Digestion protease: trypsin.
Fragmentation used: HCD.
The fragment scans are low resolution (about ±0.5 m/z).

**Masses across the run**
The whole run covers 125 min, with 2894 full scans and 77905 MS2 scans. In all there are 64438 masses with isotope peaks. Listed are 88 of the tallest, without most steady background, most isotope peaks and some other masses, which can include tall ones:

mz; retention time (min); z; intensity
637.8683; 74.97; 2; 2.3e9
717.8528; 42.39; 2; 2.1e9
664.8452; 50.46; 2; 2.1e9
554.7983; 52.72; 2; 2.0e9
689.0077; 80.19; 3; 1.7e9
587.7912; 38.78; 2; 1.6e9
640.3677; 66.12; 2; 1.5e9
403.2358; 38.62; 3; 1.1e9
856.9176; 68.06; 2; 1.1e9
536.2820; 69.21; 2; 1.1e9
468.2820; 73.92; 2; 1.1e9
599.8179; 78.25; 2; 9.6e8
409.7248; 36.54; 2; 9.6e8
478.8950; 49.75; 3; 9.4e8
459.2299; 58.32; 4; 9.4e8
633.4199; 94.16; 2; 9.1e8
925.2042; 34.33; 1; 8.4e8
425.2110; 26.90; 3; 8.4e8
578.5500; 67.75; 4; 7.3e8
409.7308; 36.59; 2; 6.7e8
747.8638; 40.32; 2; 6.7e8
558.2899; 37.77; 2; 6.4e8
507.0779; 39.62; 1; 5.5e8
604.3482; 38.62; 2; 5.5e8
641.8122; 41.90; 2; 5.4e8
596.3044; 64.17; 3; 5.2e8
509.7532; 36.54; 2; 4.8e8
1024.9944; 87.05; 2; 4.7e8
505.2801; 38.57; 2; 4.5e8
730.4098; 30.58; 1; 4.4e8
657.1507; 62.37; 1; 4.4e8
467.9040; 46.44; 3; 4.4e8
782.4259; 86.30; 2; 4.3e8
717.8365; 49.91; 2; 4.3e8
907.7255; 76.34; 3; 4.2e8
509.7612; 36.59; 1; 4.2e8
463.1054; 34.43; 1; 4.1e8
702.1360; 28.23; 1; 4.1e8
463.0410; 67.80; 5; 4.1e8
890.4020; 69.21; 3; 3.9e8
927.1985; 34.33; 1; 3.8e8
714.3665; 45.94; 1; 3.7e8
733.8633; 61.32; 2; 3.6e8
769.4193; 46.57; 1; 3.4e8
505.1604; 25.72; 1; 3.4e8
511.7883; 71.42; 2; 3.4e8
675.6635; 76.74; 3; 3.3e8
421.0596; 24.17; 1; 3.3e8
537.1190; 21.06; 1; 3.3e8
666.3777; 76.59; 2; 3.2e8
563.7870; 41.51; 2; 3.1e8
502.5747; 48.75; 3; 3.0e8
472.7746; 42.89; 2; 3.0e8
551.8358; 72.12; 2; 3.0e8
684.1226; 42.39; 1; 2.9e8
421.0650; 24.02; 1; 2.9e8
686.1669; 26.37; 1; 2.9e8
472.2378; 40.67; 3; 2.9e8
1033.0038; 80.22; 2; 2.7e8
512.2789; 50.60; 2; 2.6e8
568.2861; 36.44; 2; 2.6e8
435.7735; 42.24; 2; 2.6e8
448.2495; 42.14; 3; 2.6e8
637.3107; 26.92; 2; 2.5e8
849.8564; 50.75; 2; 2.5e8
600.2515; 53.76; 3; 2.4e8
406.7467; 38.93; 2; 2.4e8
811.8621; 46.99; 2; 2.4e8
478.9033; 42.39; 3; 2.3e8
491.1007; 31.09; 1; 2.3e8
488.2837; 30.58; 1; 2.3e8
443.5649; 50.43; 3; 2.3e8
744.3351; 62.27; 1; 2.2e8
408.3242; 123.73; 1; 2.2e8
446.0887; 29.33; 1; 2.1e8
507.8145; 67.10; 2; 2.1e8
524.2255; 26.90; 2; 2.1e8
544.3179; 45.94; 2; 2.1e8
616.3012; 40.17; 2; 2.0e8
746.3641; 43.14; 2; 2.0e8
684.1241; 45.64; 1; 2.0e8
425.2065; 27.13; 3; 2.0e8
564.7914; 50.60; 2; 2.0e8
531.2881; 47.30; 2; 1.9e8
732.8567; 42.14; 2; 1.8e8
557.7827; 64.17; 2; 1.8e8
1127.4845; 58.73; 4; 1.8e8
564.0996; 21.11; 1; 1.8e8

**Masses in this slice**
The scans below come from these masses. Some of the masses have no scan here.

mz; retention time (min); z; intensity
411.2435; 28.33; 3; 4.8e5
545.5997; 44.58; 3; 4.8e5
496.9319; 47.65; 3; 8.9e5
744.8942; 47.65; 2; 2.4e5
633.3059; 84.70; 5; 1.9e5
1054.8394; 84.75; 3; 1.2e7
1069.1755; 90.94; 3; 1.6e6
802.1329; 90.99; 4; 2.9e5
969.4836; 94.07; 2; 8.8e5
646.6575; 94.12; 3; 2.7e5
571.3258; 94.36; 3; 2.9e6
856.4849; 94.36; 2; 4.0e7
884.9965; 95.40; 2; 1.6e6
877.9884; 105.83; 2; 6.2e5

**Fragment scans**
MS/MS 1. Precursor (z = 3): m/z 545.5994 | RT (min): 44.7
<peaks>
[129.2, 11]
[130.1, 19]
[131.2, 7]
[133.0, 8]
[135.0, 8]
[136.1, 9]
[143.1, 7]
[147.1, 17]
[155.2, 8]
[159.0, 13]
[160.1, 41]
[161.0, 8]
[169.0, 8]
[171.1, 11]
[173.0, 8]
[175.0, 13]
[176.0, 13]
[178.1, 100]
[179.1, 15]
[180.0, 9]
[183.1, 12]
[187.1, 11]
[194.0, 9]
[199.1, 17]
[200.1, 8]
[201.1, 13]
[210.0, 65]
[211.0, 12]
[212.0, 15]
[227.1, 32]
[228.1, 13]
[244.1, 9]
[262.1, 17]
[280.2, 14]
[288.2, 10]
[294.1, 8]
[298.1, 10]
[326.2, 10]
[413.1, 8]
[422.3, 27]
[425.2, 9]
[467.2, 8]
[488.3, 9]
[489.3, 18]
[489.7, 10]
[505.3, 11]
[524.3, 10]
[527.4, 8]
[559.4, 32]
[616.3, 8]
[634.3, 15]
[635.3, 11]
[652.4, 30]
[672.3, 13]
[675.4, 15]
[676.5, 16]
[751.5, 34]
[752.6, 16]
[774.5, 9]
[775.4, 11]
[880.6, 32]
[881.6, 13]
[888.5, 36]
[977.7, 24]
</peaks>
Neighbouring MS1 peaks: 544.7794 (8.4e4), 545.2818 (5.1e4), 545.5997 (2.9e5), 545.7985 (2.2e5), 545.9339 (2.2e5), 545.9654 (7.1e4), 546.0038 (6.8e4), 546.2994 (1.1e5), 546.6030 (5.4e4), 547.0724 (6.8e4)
Sequence: KGTFAELSELHC[+57.0215]DK
Match confidence: 0.99
Peak identities:
<peaks>
[129.2, 11] y1-H2O
[130.1, 19] y1-NH3
[131.2, 7] none
[133.0, 8] none
[135.0, 8] none
[136.1, 9] none
[143.1, 7] none
[147.1, 17] y1
[155.2, 8] none
[159.0, 13] none
[160.1, 41] none
[161.0, 8] none
[169.0, 8] b2-NH3
[171.1, 11] none
[173.0, 8] none
[175.0, 13] none
[176.0, 13] none
[178.1, 100] none
[179.1, 15] none
[180.0, 9] none
[183.1, 12] none
[187.1, 11] none
[194.0, 9] none
[199.1, 17] none
[200.1, 8] none
[201.1, 13] none
[210.0, 65] none
[211.0, 12] none
[212.0, 15] none
[227.1, 32] none
[228.1, 13] none
[244.1, 9] none
[262.1, 17] y2
[280.2, 14] y4++
[288.2, 10] none
[294.1, 8] none
[298.1, 10] none
[326.2, 10] none
[413.1, 8] none
[422.3, 27] y3
[425.2, 9] none
[467.2, 8] none
[488.3, 9] b5-NH3
[489.3, 18] none
[489.7, 10] none
[505.3, 11] b5
[524.3, 10] none
[527.4, 8] none
[559.4, 32] y4
[616.3, 8] b6-H2O
[634.3, 15] b6
[635.3, 11] none
[652.4, 30] none
[672.3, 13] y5
[675.4, 15] none
[676.5, 16] none
[751.5, 34] none
[752.6, 16] none
[774.5, 9] none
[775.4, 11] none
[880.6, 32] none
[881.6, 13] none
[888.5, 36] y7
[977.7, 24] none
</peaks>

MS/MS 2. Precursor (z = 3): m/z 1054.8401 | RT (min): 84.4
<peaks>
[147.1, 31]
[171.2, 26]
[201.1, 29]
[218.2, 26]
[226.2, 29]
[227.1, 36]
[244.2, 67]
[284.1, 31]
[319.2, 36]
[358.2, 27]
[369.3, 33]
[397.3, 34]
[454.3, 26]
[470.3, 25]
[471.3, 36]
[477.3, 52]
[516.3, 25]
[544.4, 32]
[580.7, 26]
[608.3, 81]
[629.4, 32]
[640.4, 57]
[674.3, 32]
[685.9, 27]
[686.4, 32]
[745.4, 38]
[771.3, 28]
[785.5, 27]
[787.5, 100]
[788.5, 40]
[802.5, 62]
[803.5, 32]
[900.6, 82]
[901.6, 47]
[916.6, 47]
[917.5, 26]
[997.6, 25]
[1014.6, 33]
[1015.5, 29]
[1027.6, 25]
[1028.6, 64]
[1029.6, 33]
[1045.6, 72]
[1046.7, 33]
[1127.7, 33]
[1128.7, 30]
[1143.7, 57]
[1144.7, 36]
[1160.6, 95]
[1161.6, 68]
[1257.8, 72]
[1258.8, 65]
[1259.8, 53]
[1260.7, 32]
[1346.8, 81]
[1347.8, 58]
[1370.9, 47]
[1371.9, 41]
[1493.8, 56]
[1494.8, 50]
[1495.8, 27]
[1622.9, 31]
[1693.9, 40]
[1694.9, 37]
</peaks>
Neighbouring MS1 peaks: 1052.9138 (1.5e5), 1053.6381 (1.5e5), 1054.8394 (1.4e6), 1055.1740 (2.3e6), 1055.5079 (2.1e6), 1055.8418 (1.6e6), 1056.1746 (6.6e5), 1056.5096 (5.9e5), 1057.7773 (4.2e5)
Sequence: KDPEGLFLQDNIVAEFSVDENGHMSATAK
Match confidence: 0.99
Peak identities:
<peaks>
[147.1, 31] y1
[171.2, 26] b3++
[201.1, 29] none
[218.2, 26] y2
[226.2, 29] b2-H2O
[227.1, 36] none
[244.2, 67] b2
[284.1, 31] none
[319.2, 36] y3
[358.2, 27] none
[369.3, 33] none
[397.3, 34] none
[454.3, 26] none
[470.3, 25] b4
[471.3, 36] none
[477.3, 52] y5
[516.3, 25] none
[544.4, 32] none
[580.7, 26] none
[608.3, 81] y6
[629.4, 32] b11++
[640.4, 57] b6
[674.3, 32] none
[685.9, 27] b12++
[686.4, 32] none
[745.4, 38] y7
[771.3, 28] b14++
[785.5, 27] y8-NH3
[787.5, 100] b7
[788.5, 40] b7 M+1
[802.5, 62] y8
[803.5, 32] y8 M+1
[900.6, 82] b8
[901.6, 47] b8 M+1
[916.6, 47] y9
[917.5, 26] y9 M+1
[997.6, 25] none
[1014.6, 33] none
[1015.5, 29] none
[1027.6, 25] y10-H2O
[1028.6, 64] b9
[1029.6, 33] b9 M+1
[1045.6, 72] y10
[1046.7, 33] y10 M+1
[1127.7, 33] none
[1128.7, 30] none
[1143.7, 57] b10
[1144.7, 36] b10 M+1
[1160.6, 95] y11
[1161.6, 68] y11 M+1
[1257.8, 72] b11
[1258.8, 65] b11 M+1
[1259.8, 53] none
[1260.7, 32] none
[1346.8, 81] y13
[1347.8, 58] y13 M+1
[1370.9, 47] b12
[1371.9, 41] b12 M+1
[1493.8, 56] y14
[1494.8, 50] y14 M+1
[1495.8, 27] none
[1622.9, 31] y15
[1693.9, 40] y16
[1694.9, 37] y16 M+1
</peaks>

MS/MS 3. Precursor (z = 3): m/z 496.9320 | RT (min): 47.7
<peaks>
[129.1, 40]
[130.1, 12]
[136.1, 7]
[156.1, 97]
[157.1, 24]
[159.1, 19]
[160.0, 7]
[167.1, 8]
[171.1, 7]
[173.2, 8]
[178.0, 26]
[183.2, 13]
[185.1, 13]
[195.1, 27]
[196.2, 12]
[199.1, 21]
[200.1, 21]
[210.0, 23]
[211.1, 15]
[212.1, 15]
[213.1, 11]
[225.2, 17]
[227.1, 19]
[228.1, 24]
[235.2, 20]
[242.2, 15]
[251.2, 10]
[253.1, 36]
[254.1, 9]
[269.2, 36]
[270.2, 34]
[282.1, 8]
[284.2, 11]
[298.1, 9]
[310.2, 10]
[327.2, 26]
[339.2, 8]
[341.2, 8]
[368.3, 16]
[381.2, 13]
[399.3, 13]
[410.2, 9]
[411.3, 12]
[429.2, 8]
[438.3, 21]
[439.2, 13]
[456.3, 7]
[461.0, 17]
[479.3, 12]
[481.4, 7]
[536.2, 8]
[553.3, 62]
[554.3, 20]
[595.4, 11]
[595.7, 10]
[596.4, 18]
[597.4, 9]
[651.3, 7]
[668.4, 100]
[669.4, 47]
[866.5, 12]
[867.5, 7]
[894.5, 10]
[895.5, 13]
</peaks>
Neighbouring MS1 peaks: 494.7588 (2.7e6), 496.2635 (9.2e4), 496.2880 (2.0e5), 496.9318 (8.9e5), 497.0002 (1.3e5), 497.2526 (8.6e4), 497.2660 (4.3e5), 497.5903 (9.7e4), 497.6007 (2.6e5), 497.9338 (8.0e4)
Sequence: RLPADDPEVQVLH
Match confidence: 0.99
Peak identities:
<peaks>
[129.1, 40] a1
[130.1, 12] none
[136.1, 7] b2++
[156.1, 97] y1
[157.1, 24] none
[159.1, 19] none
[160.0, 7] none
[167.1, 8] none
[171.1, 7] none
[173.2, 8] none
[178.0, 26] none
[183.2, 13] none
[185.1, 13] none
[195.1, 27] none
[196.2, 12] none
[199.1, 21] none
[200.1, 21] none
[210.0, 23] none
[211.1, 15] none
[212.1, 15] none
[213.1, 11] none
[225.2, 17] none
[227.1, 19] none
[228.1, 24] none
[235.2, 20] none
[242.2, 15] a2
[251.2, 10] y2-H2O
[253.1, 36] none
[254.1, 9] none
[269.2, 36] y2
[270.2, 34] none
[282.1, 8] none
[284.2, 11] none
[298.1, 9] none
[310.2, 10] none
[327.2, 26] none
[339.2, 8] a3
[341.2, 8] none
[368.3, 16] y3
[381.2, 13] none
[399.3, 13] none
[410.2, 9] none
[411.3, 12] y7++
[429.2, 8] none
[438.3, 21] b4
[439.2, 13] none
[456.3, 7] none
[461.0, 17] none
[479.3, 12] y4-NH3
[481.4, 7] none
[536.2, 8] none
[553.3, 62] b5
[554.3, 20] b5 M+1
[595.4, 11] y5
[595.7, 10] none
[596.4, 18] none
[597.4, 9] none
[651.3, 7] b6-NH3
[668.4, 100] b6
[669.4, 47] b6 M+1
[866.5, 12] none
[867.5, 7] none
[894.5, 10] b8
[895.5, 13] none
</peaks>

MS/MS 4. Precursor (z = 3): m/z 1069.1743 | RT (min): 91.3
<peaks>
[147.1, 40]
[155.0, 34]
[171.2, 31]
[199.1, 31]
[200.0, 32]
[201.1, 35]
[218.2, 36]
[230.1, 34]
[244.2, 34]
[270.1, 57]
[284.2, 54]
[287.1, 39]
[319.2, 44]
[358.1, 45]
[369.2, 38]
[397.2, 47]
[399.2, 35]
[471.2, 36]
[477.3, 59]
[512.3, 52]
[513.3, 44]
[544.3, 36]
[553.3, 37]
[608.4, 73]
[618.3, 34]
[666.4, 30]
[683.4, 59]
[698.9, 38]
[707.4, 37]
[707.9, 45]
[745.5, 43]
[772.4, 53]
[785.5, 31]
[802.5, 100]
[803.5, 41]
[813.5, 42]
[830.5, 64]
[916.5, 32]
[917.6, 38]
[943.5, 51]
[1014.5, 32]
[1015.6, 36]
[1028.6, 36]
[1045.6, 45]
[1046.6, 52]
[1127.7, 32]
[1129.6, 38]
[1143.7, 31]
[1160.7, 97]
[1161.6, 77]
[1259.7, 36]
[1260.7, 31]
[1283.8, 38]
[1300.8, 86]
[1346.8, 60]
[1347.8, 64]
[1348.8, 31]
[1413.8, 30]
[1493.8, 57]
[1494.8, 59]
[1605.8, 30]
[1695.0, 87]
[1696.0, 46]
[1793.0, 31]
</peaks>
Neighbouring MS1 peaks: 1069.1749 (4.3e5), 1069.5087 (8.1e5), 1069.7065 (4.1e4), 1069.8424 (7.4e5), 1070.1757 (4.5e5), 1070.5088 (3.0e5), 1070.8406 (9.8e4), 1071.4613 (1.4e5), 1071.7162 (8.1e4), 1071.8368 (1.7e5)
Relative to scan 2, this peptide measures about 43.00 Da heavier. Shared peaks include that scan's y6, y7, y8, y9, y10, y11, y13 and y14. Moved by the same mass: scan 2's b2 to 287.1, b6 to 683.4, b7 to 830.5, b8 to 943.5, b11 to 1300.8.
Sequence: [+43.0058]-KDPEGLFLQDNIVAEFSVDENGHMSATAK
Match confidence: 0.85
Peak identities:
<peaks>
[147.1, 40] y1
[155.0, 34] none
[171.2, 31] none
[199.1, 31] none
[200.0, 32] none
[201.1, 35] none
[218.2, 36] y2
[230.1, 34] none
[244.2, 34] none
[270.1, 57] none
[284.2, 54] none
[287.1, 39] b2
[319.2, 44] y3
[358.1, 45] none
[369.2, 38] none
[397.2, 47] none
[399.2, 35] none
[471.2, 36] none
[477.3, 59] y5
[512.3, 52] none
[513.3, 44] none
[544.3, 36] none
[553.3, 37] none
[608.4, 73] y6
[618.3, 34] none
[666.4, 30] none
[683.4, 59] b6
[698.9, 38] none
[707.4, 37] b12++
[707.9, 45] none
[745.5, 43] y7
[772.4, 53] none
[785.5, 31] none
[802.5, 100] y8
[803.5, 41] y8 M+1
[813.5, 42] b7-NH3
[830.5, 64] b7
[916.5, 32] y9
[917.6, 38] none
[943.5, 51] b8
[1014.5, 32] none
[1015.6, 36] none
[1028.6, 36] none
[1045.6, 45] y10
[1046.6, 52] none
[1127.7, 32] none
[1129.6, 38] none
[1143.7, 31] none
[1160.7, 97] y11
[1161.6, 77] y11 M+1
[1259.7, 36] y12
[1260.7, 31] y12 M+1
[1283.8, 38] none
[1300.8, 86] b11
[1346.8, 60] y13
[1347.8, 64] none
[1348.8, 31] none
[1413.8, 30] b12
[1493.8, 57] y14
[1494.8, 59] b27++ or b13-H2O
[1605.8, 30] y15-NH3
[1695.0, 87] none
[1696.0, 46] none
[1793.0, 31] y17
</peaks>

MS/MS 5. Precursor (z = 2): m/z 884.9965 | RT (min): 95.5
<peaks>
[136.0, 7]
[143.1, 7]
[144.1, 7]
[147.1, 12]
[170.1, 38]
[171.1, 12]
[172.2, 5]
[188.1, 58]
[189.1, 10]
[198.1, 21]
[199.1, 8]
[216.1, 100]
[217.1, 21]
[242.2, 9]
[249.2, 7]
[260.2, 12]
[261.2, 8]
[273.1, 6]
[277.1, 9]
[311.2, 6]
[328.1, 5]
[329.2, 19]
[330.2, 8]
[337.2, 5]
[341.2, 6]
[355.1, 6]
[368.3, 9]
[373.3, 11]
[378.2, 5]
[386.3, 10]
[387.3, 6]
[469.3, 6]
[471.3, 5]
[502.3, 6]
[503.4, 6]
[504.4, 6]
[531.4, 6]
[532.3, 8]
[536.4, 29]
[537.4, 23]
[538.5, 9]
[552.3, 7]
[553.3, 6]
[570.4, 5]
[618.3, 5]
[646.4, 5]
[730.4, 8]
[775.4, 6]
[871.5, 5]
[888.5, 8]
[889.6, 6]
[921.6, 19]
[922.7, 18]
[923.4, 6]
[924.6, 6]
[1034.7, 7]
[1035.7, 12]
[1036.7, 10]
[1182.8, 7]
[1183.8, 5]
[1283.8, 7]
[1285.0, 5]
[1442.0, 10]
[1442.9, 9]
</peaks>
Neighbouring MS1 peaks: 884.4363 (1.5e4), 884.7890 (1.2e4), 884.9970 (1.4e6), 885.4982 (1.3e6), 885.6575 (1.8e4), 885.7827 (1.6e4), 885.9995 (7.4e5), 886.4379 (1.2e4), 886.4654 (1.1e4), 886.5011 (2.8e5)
Sequence: [+57.0215]-SAIGTTFLGNTIYLLK
Match confidence: 0.70
Peak identities:
<peaks>
[136.0, 7] immonium Y
[143.1, 7] none
[144.1, 7] none
[147.1, 12] y1
[170.1, 38] none
[171.1, 12] none
[172.2, 5] none
[188.1, 58] a2
[189.1, 10] none
[198.1, 21] b2-H2O
[199.1, 8] none
[216.1, 100] b2
[217.1, 21] none
[242.2, 9] y2-H2O
[249.2, 7] none
[260.2, 12] y2
[261.2, 8] none
[273.1, 6] none
[277.1, 9] none
[311.2, 6] b3-H2O
[328.1, 5] none
[329.2, 19] b3
[330.2, 8] none
[337.2, 5] none
[341.2, 6] none
[355.1, 6] none
[368.3, 9] b4-H2O
[373.3, 11] y3
[378.2, 5] none
[386.3, 10] b4
[387.3, 6] none
[469.3, 6] b5-H2O
[471.3, 5] none
[502.3, 6] none
[503.4, 6] none
[504.4, 6] none
[531.4, 6] none
[532.3, 8] none
[536.4, 29] y4
[537.4, 23] none
[538.5, 9] none
[552.3, 7] none
[553.3, 6] none
[570.4, 5] b6-H2O
[618.3, 5] none
[646.4, 5] none
[730.4, 8] none
[775.4, 6] none
[871.5, 5] none
[888.5, 8] none
[889.6, 6] none
[921.6, 19] y8
[922.7, 18] none
[923.4, 6] none
[924.6, 6] none
[1034.7, 7] y9
[1035.7, 12] none
[1036.7, 10] none
[1182.8, 7] none
[1183.8, 5] none
[1283.8, 7] none
[1285.0, 5] none
[1442.0, 10] none
[1442.9, 9] none
</peaks>

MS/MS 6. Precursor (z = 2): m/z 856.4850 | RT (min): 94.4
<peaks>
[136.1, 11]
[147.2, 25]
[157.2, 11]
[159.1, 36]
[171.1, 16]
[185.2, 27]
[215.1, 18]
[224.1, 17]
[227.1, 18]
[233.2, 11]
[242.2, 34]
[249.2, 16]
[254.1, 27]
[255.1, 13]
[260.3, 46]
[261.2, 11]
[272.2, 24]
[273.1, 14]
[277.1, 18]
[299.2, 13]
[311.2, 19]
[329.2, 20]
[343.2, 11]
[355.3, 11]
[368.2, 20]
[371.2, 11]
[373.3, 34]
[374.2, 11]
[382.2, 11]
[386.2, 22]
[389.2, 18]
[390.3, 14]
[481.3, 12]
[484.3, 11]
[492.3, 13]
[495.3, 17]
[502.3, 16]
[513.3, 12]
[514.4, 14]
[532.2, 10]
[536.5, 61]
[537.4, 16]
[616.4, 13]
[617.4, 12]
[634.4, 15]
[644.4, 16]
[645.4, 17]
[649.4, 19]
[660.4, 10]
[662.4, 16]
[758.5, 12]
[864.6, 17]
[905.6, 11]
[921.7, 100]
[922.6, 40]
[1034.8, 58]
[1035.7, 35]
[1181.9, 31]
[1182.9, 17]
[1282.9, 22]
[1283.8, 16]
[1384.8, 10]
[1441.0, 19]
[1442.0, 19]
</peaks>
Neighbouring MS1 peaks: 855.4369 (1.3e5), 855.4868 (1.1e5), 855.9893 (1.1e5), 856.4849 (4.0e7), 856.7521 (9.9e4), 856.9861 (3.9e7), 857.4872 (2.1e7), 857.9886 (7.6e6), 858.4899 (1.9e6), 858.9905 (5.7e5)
Sequence: SAIGTTFLGNTIYLLK
Match confidence: 0.99
Peak identities:
<peaks>
[136.1, 11] immonium Y
[147.2, 25] y1
[157.2, 11] none
[159.1, 36] b2
[171.1, 16] none
[185.2, 27] none
[215.1, 18] none
[224.1, 17] none
[227.1, 18] none
[233.2, 11] none
[242.2, 34] y2-H2O
[249.2, 16] none
[254.1, 27] b3-H2O
[255.1, 13] none
[260.3, 46] y2
[261.2, 11] none
[272.2, 24] b3
[273.1, 14] none
[277.1, 18] none
[299.2, 13] none
[311.2, 19] b4-H2O
[329.2, 20] b4
[343.2, 11] none
[355.3, 11] y3-H2O
[368.2, 20] none
[371.2, 11] none
[373.3, 34] y3
[374.2, 11] y3 M+1
[382.2, 11] none
[386.2, 22] none
[389.2, 18] none
[390.3, 14] none
[481.3, 12] none
[484.3, 11] none
[492.3, 13] none
[495.3, 17] none
[502.3, 16] none
[513.3, 12] b6-H2O
[514.4, 14] none
[532.2, 10] none
[536.5, 61] y4
[537.4, 16] y4 M+1
[616.4, 13] none
[617.4, 12] none
[634.4, 15] none
[644.4, 16] none
[645.4, 17] none
[649.4, 19] y5
[660.4, 10] b7-H2O
[662.4, 16] none
[758.5, 12] none
[864.6, 17] y7
[905.6, 11] none
[921.7, 100] y8
[922.6, 40] y8 M+1
[1034.8, 58] y9
[1035.7, 35] y9 M+1
[1181.9, 31] y10
[1182.9, 17] y10 M+1
[1282.9, 22] y11
[1283.8, 16] y11 M+1
[1384.8, 10] none
[1441.0, 19] y13
[1442.0, 19] y13 M+1
</peaks>

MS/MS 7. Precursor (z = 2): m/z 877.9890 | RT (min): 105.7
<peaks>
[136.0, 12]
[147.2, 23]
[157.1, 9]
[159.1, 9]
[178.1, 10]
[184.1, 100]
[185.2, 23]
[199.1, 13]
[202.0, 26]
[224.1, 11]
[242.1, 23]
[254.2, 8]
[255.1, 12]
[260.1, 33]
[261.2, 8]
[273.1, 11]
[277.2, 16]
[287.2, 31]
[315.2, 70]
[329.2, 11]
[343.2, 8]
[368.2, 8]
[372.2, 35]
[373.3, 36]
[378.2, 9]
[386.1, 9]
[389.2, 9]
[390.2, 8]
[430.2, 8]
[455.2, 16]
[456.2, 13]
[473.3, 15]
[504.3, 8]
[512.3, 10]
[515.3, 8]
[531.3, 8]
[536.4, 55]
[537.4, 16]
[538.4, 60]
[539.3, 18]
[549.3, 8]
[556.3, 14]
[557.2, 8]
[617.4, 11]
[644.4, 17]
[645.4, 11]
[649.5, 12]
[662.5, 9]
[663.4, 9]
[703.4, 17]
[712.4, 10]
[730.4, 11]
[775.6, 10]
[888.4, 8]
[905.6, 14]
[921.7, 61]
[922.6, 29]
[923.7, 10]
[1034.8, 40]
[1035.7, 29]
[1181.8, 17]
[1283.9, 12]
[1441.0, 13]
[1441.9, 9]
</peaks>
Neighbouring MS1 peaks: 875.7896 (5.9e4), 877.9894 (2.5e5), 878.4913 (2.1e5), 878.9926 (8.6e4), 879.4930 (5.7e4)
Compared with scan 6, the neutral mass is about 43.01 Da heavier. Recurring here: that scan's y2, y3, y4, y5, y8, y9, y10 and y13. Moved by the same mass: that scan's b2 to 202.0, b3 to 315.2, b4 to 372.2.
Sequence: [+43.0058]-SAIGTTFLGNTIYLLK
Match confidence: 0.90
Peak identities:
<peaks>
[136.0, 12] immonium Y
[147.2, 23] y1
[157.1, 9] none
[159.1, 9] none
[178.1, 10] none
[184.1, 100] b2-H2O
[185.2, 23] none
[199.1, 13] none
[202.0, 26] b2
[224.1, 11] none
[242.1, 23] y2-H2O
[254.2, 8] none
[255.1, 12] none
[260.1, 33] y2
[261.2, 8] none
[273.1, 11] none
[277.2, 16] none
[287.2, 31] a3
[315.2, 70] b3
[329.2, 11] none
[343.2, 8] none
[368.2, 8] none
[372.2, 35] b4
[373.3, 36] y3
[378.2, 9] none
[386.1, 9] none
[389.2, 9] none
[390.2, 8] none
[430.2, 8] none
[455.2, 16] b5-H2O
[456.2, 13] none
[473.3, 15] b5
[504.3, 8] none
[512.3, 10] none
[515.3, 8] none
[531.3, 8] none
[536.4, 55] y4
[537.4, 16] y4 M+1
[538.4, 60] none
[539.3, 18] none
[549.3, 8] none
[556.3, 14] b6-H2O
[557.2, 8] none
[617.4, 11] none
[644.4, 17] none
[645.4, 11] none
[649.5, 12] y5
[662.5, 9] none
[663.4, 9] none
[703.4, 17] b7-H2O
[712.4, 10] none
[730.4, 11] none
[775.6, 10] none
[888.4, 8] none
[905.6, 14] none
[921.7, 61] y8
[922.6, 29] y8 M+1
[923.7, 10] none
[1034.8, 40] y9
[1035.7, 29] y9 M+1
[1181.8, 17] y10
[1283.9, 12] none
[1441.0, 13] y13
[1441.9, 9] y13 M+1
</peaks>

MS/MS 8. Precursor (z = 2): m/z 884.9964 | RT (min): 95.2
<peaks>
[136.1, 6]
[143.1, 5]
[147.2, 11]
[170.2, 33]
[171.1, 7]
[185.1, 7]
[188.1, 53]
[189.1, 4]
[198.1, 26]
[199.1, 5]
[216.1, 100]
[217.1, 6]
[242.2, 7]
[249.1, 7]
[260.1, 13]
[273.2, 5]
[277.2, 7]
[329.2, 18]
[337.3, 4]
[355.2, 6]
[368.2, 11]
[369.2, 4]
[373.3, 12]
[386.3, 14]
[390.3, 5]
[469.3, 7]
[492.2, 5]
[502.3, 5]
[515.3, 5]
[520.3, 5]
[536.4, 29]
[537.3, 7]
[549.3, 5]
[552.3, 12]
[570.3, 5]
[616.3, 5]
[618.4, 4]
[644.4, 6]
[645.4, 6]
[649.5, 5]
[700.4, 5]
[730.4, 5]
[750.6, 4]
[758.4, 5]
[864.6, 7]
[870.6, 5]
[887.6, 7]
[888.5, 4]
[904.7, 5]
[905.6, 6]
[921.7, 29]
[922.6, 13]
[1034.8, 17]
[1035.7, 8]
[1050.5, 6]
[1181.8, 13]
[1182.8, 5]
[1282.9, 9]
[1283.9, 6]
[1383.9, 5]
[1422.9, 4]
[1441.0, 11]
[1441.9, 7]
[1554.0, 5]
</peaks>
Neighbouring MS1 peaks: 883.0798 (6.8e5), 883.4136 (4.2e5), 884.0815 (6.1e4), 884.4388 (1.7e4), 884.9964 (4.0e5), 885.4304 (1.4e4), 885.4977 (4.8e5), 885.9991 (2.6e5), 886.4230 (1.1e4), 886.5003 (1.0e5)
Compared with scan 6, this peptide measures about 57.02 Da heavier. Recurring here: scan 6's y4, y5, y7, y8, y9, y10, y11 and y13. Moved by the same mass: that scan's b2 to 216.1, b3 to 329.2, b4 to 386.3.
Sequence: [+57.0215]-SAIGTTFLGNTIYLLK
Match confidence: 0.70
Peak identities:
<peaks>
[136.1, 6] immonium Y
[143.1, 5] none
[147.2, 11] y1
[170.2, 33] none
[171.1, 7] none
[185.1, 7] none
[188.1, 53] a2
[189.1, 4] none
[198.1, 26] b2-H2O
[199.1, 5] none
[216.1, 100] b2
[217.1, 6] none
[242.2, 7] y2-H2O
[249.1, 7] none
[260.1, 13] y2
[273.2, 5] none
[277.2, 7] none
[329.2, 18] b3
[337.3, 4] none
[355.2, 6] y3-H2O
[368.2, 11] b4-H2O
[369.2, 4] none
[373.3, 12] y3
[386.3, 14] b4
[390.3, 5] none
[469.3, 7] b5-H2O
[492.2, 5] none
[502.3, 5] none
[515.3, 5] none
[520.3, 5] none
[536.4, 29] y4
[537.3, 7] y4 M+1
[549.3, 5] none
[552.3, 12] none
[570.3, 5] b6-H2O
[616.3, 5] none
[618.4, 4] none
[644.4, 6] none
[645.4, 6] none
[649.5, 5] y5
[700.4, 5] none
[730.4, 5] none
[750.6, 4] y6
[758.4, 5] none
[864.6, 7] y7
[870.6, 5] none
[887.6, 7] b9-H2O
[888.5, 4] b9-H2O M+1
[904.7, 5] y8-NH3
[905.6, 6] b9
[921.7, 29] y8
[922.6, 13] y8 M+1
[1034.8, 17] y9
[1035.7, 8] y9 M+1
[1050.5, 6] none
[1181.8, 13] y10
[1182.8, 5] y10 M+1
[1282.9, 9] y11
[1283.9, 6] y11 M+1
[1383.9, 5] y12
[1422.9, 4] y13-H2O
[1441.0, 11] y13
[1441.9, 7] y13 M+1
[1554.0, 5] y14
</peaks>

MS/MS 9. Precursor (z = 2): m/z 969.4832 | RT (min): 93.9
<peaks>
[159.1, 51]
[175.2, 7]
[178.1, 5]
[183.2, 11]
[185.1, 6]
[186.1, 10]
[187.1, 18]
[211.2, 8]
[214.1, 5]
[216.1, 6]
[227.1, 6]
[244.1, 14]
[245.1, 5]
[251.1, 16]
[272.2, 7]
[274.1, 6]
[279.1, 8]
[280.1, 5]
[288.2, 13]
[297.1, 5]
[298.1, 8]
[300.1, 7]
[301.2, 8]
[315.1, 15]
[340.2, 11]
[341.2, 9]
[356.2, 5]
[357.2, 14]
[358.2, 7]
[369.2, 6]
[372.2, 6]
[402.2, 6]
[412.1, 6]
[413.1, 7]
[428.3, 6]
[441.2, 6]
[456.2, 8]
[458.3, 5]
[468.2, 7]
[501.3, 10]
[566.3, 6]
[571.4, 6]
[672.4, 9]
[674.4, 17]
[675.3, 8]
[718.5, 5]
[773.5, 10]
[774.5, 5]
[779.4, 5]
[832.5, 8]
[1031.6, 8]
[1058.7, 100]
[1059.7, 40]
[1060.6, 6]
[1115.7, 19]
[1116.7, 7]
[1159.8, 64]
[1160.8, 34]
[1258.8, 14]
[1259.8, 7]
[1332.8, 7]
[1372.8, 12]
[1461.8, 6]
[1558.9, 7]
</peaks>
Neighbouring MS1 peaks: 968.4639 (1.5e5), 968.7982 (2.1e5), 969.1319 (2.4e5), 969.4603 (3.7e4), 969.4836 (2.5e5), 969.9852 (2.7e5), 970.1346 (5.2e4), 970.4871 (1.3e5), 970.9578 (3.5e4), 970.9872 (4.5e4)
Sequence: DYTGENVTPENFLAVLR
Match confidence: 0.99
Peak identities:
<peaks>
[159.1, 51] none
[175.2, 7] y1
[178.1, 5] none
[183.2, 11] none
[185.1, 6] none
[186.1, 10] none
[187.1, 18] none
[211.2, 8] none
[214.1, 5] none
[216.1, 6] none
[227.1, 6] none
[244.1, 14] none
[245.1, 5] none
[251.1, 16] a2
[272.2, 7] none
[274.1, 6] none
[279.1, 8] b2
[280.1, 5] none
[288.2, 13] y2
[297.1, 5] none
[298.1, 8] none
[300.1, 7] none
[301.2, 8] none
[315.1, 15] none
[340.2, 11] none
[341.2, 9] none
[356.2, 5] none
[357.2, 14] none
[358.2, 7] none
[369.2, 6] none
[372.2, 6] none
[402.2, 6] none
[412.1, 6] none
[413.1, 7] none
[428.3, 6] none
[441.2, 6] none
[456.2, 8] none
[458.3, 5] y4
[468.2, 7] none
[501.3, 10] none
[566.3, 6] b5
[571.4, 6] y5
[672.4, 9] none
[674.4, 17] none
[675.3, 8] none
[718.5, 5] y6
[773.5, 10] none
[774.5, 5] none
[779.4, 5] b7
[832.5, 8] y7
[1031.6, 8] none
[1058.7, 100] y9
[1059.7, 40] y9 M+1
[1060.6, 6] none
[1115.7, 19] none
[1116.7, 7] none
[1159.8, 64] y10
[1160.8, 34] y10 M+1
[1258.8, 14] y11
[1259.8, 7] y11 M+1
[1332.8, 7] none
[1372.8, 12] y12
[1461.8, 6] none
[1558.9, 7] y14
</peaks>

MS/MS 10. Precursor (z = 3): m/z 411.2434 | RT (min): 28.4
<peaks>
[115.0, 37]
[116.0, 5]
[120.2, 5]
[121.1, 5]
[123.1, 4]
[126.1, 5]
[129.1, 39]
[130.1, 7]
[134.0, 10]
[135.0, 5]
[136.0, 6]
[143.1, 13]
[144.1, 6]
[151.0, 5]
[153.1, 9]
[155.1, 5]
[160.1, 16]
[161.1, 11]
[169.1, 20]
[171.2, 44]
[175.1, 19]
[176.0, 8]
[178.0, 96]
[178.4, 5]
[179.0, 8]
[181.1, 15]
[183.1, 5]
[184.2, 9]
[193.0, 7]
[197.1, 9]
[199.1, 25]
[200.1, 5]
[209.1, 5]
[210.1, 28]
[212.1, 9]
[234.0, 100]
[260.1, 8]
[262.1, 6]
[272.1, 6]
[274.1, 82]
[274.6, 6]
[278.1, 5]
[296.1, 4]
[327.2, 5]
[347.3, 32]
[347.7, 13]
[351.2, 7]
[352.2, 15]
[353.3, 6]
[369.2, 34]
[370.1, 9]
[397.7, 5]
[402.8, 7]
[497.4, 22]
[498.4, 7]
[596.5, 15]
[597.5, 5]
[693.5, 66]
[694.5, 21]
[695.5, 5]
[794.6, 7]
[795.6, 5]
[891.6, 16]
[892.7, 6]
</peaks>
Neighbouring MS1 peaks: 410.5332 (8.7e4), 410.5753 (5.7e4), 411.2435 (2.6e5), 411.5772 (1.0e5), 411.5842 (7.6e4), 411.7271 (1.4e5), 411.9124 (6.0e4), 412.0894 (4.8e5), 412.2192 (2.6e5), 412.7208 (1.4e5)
Sequence: AAPTPTPVKPPR
Match confidence: 0.99
Peak identities:
<peaks>
[115.0, 37] a2
[116.0, 5] none
[120.2, 5] none
[121.1, 5] none
[123.1, 4] none
[126.1, 5] none
[129.1, 39] none
[130.1, 7] none
[134.0, 10] none
[135.0, 5] none
[136.0, 6] none
[143.1, 13] b2
[144.1, 6] none
[151.0, 5] none
[153.1, 9] none
[155.1, 5] none
[160.1, 16] none
[161.1, 11] none
[169.1, 20] none
[171.2, 44] b4++
[175.1, 19] y1
[176.0, 8] none
[178.0, 96] none
[178.4, 5] none
[179.0, 8] none
[181.1, 15] none
[183.1, 5] none
[184.2, 9] none
[193.0, 7] none
[197.1, 9] none
[199.1, 25] none
[200.1, 5] none
[209.1, 5] none
[210.1, 28] none
[212.1, 9] a3
[234.0, 100] none
[260.1, 8] none
[262.1, 6] none
[272.1, 6] none
[274.1, 82] none
[274.6, 6] none
[278.1, 5] none
[296.1, 4] none
[327.2, 5] none
[347.3, 32] y6++
[347.7, 13] none
[351.2, 7] y3-H2O
[352.2, 15] y3-NH3
[353.3, 6] none
[369.2, 34] y3
[370.1, 9] y3 M+1
[397.7, 5] y7++
[402.8, 7] none
[497.4, 22] y4
[498.4, 7] y4 M+1
[596.5, 15] y5
[597.5, 5] y5 M+1
[693.5, 66] y6
[694.5, 21] y6 M+1
[695.5, 5] none
[794.6, 7] y7
[795.6, 5] y7 M+1
[891.6, 16] y8
[892.7, 6] y8 M+1
</peaks>

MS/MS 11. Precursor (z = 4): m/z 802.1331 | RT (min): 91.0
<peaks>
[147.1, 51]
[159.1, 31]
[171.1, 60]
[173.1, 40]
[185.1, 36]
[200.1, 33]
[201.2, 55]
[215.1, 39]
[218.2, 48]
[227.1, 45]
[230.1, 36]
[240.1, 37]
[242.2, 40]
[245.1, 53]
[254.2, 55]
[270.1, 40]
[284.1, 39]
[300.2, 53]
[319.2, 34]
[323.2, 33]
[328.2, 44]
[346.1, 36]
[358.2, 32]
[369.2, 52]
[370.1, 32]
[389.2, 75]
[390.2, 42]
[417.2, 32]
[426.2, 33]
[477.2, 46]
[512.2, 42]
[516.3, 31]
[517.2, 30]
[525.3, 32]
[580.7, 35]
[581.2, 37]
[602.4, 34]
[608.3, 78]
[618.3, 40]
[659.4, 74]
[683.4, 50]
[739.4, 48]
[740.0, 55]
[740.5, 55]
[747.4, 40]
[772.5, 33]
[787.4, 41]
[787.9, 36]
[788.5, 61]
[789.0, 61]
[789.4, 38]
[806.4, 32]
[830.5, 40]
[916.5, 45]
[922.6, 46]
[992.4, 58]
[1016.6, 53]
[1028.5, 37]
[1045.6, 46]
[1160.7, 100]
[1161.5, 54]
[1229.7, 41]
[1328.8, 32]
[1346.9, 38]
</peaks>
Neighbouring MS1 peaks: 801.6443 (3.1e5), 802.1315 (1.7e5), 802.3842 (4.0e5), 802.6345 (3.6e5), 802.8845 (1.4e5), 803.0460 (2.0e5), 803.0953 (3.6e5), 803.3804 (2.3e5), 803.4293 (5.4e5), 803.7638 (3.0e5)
Sequence: [+43.0058]-KDPEGLFLQDNIVAEFSVDENGHMSATAK
Match confidence: 0.30
Peak identities:
<peaks>
[147.1, 51] y1
[159.1, 31] none
[171.1, 60] none
[173.1, 40] none
[185.1, 36] none
[200.1, 33] none
[201.2, 55] none
[215.1, 39] none
[218.2, 48] y2
[227.1, 45] none
[230.1, 36] none
[240.1, 37] none
[242.2, 40] none
[245.1, 53] none
[254.2, 55] none
[270.1, 40] none
[284.1, 39] none
[300.2, 53] none
[319.2, 34] y3
[323.2, 33] none
[328.2, 44] none
[346.1, 36] none
[358.2, 32] none
[369.2, 52] none
[370.1, 32] none
[389.2, 75] none
[390.2, 42] none
[417.2, 32] none
[426.2, 33] none
[477.2, 46] y5
[512.2, 42] none
[516.3, 31] none
[517.2, 30] none
[525.3, 32] none
[580.7, 35] none
[581.2, 37] none
[602.4, 34] none
[608.3, 78] y6
[618.3, 40] none
[659.4, 74] none
[683.4, 50] b6
[739.4, 48] none
[740.0, 55] none
[740.5, 55] none
[747.4, 40] y14++
[772.5, 33] none
[787.4, 41] none
[787.9, 36] none
[788.5, 61] none
[789.0, 61] none
[789.4, 38] none
[806.4, 32] none
[830.5, 40] b7
[916.5, 45] y9
[922.6, 46] none
[992.4, 58] none
[1016.6, 53] none
[1028.5, 37] none
[1045.6, 46] y10
[1160.7, 100] y11
[1161.5, 54] y11 M+1
[1229.7, 41] none
[1328.8, 32] none
[1346.9, 38] none
</peaks>

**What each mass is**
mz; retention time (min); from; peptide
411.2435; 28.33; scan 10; AAPTPTPVKPPR
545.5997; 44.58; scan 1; KGTFAELSELHC[+57.0215]DK
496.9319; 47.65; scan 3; RLPADDPEVQVLH
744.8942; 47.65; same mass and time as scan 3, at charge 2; RLPADDPEVQVLH
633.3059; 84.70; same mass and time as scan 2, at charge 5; KDPEGLFLQDNIVAEFSVDENGHMSATAK
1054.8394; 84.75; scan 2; KDPEGLFLQDNIVAEFSVDENGHMSATAK
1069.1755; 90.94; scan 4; [+43.0058]-KDPEGLFLQDNIVAEFSVDENGHMSATAK
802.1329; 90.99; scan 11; [+43.0058]-KDPEGLFLQDNIVAEFSVDENGHMSATAK (only a guess)
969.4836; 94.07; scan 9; DYTGENVTPENFLAVLR
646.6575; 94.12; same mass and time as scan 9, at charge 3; DYTGENVTPENFLAVLR
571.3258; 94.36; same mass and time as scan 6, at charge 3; SAIGTTFLGNTIYLLK
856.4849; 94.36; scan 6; SAIGTTFLGNTIYLLK
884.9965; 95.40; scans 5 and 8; [+57.0215]-SAIGTTFLGNTIYLLK (uncertain)
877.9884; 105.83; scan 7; [+43.0058]-SAIGTTFLGNTIYLLK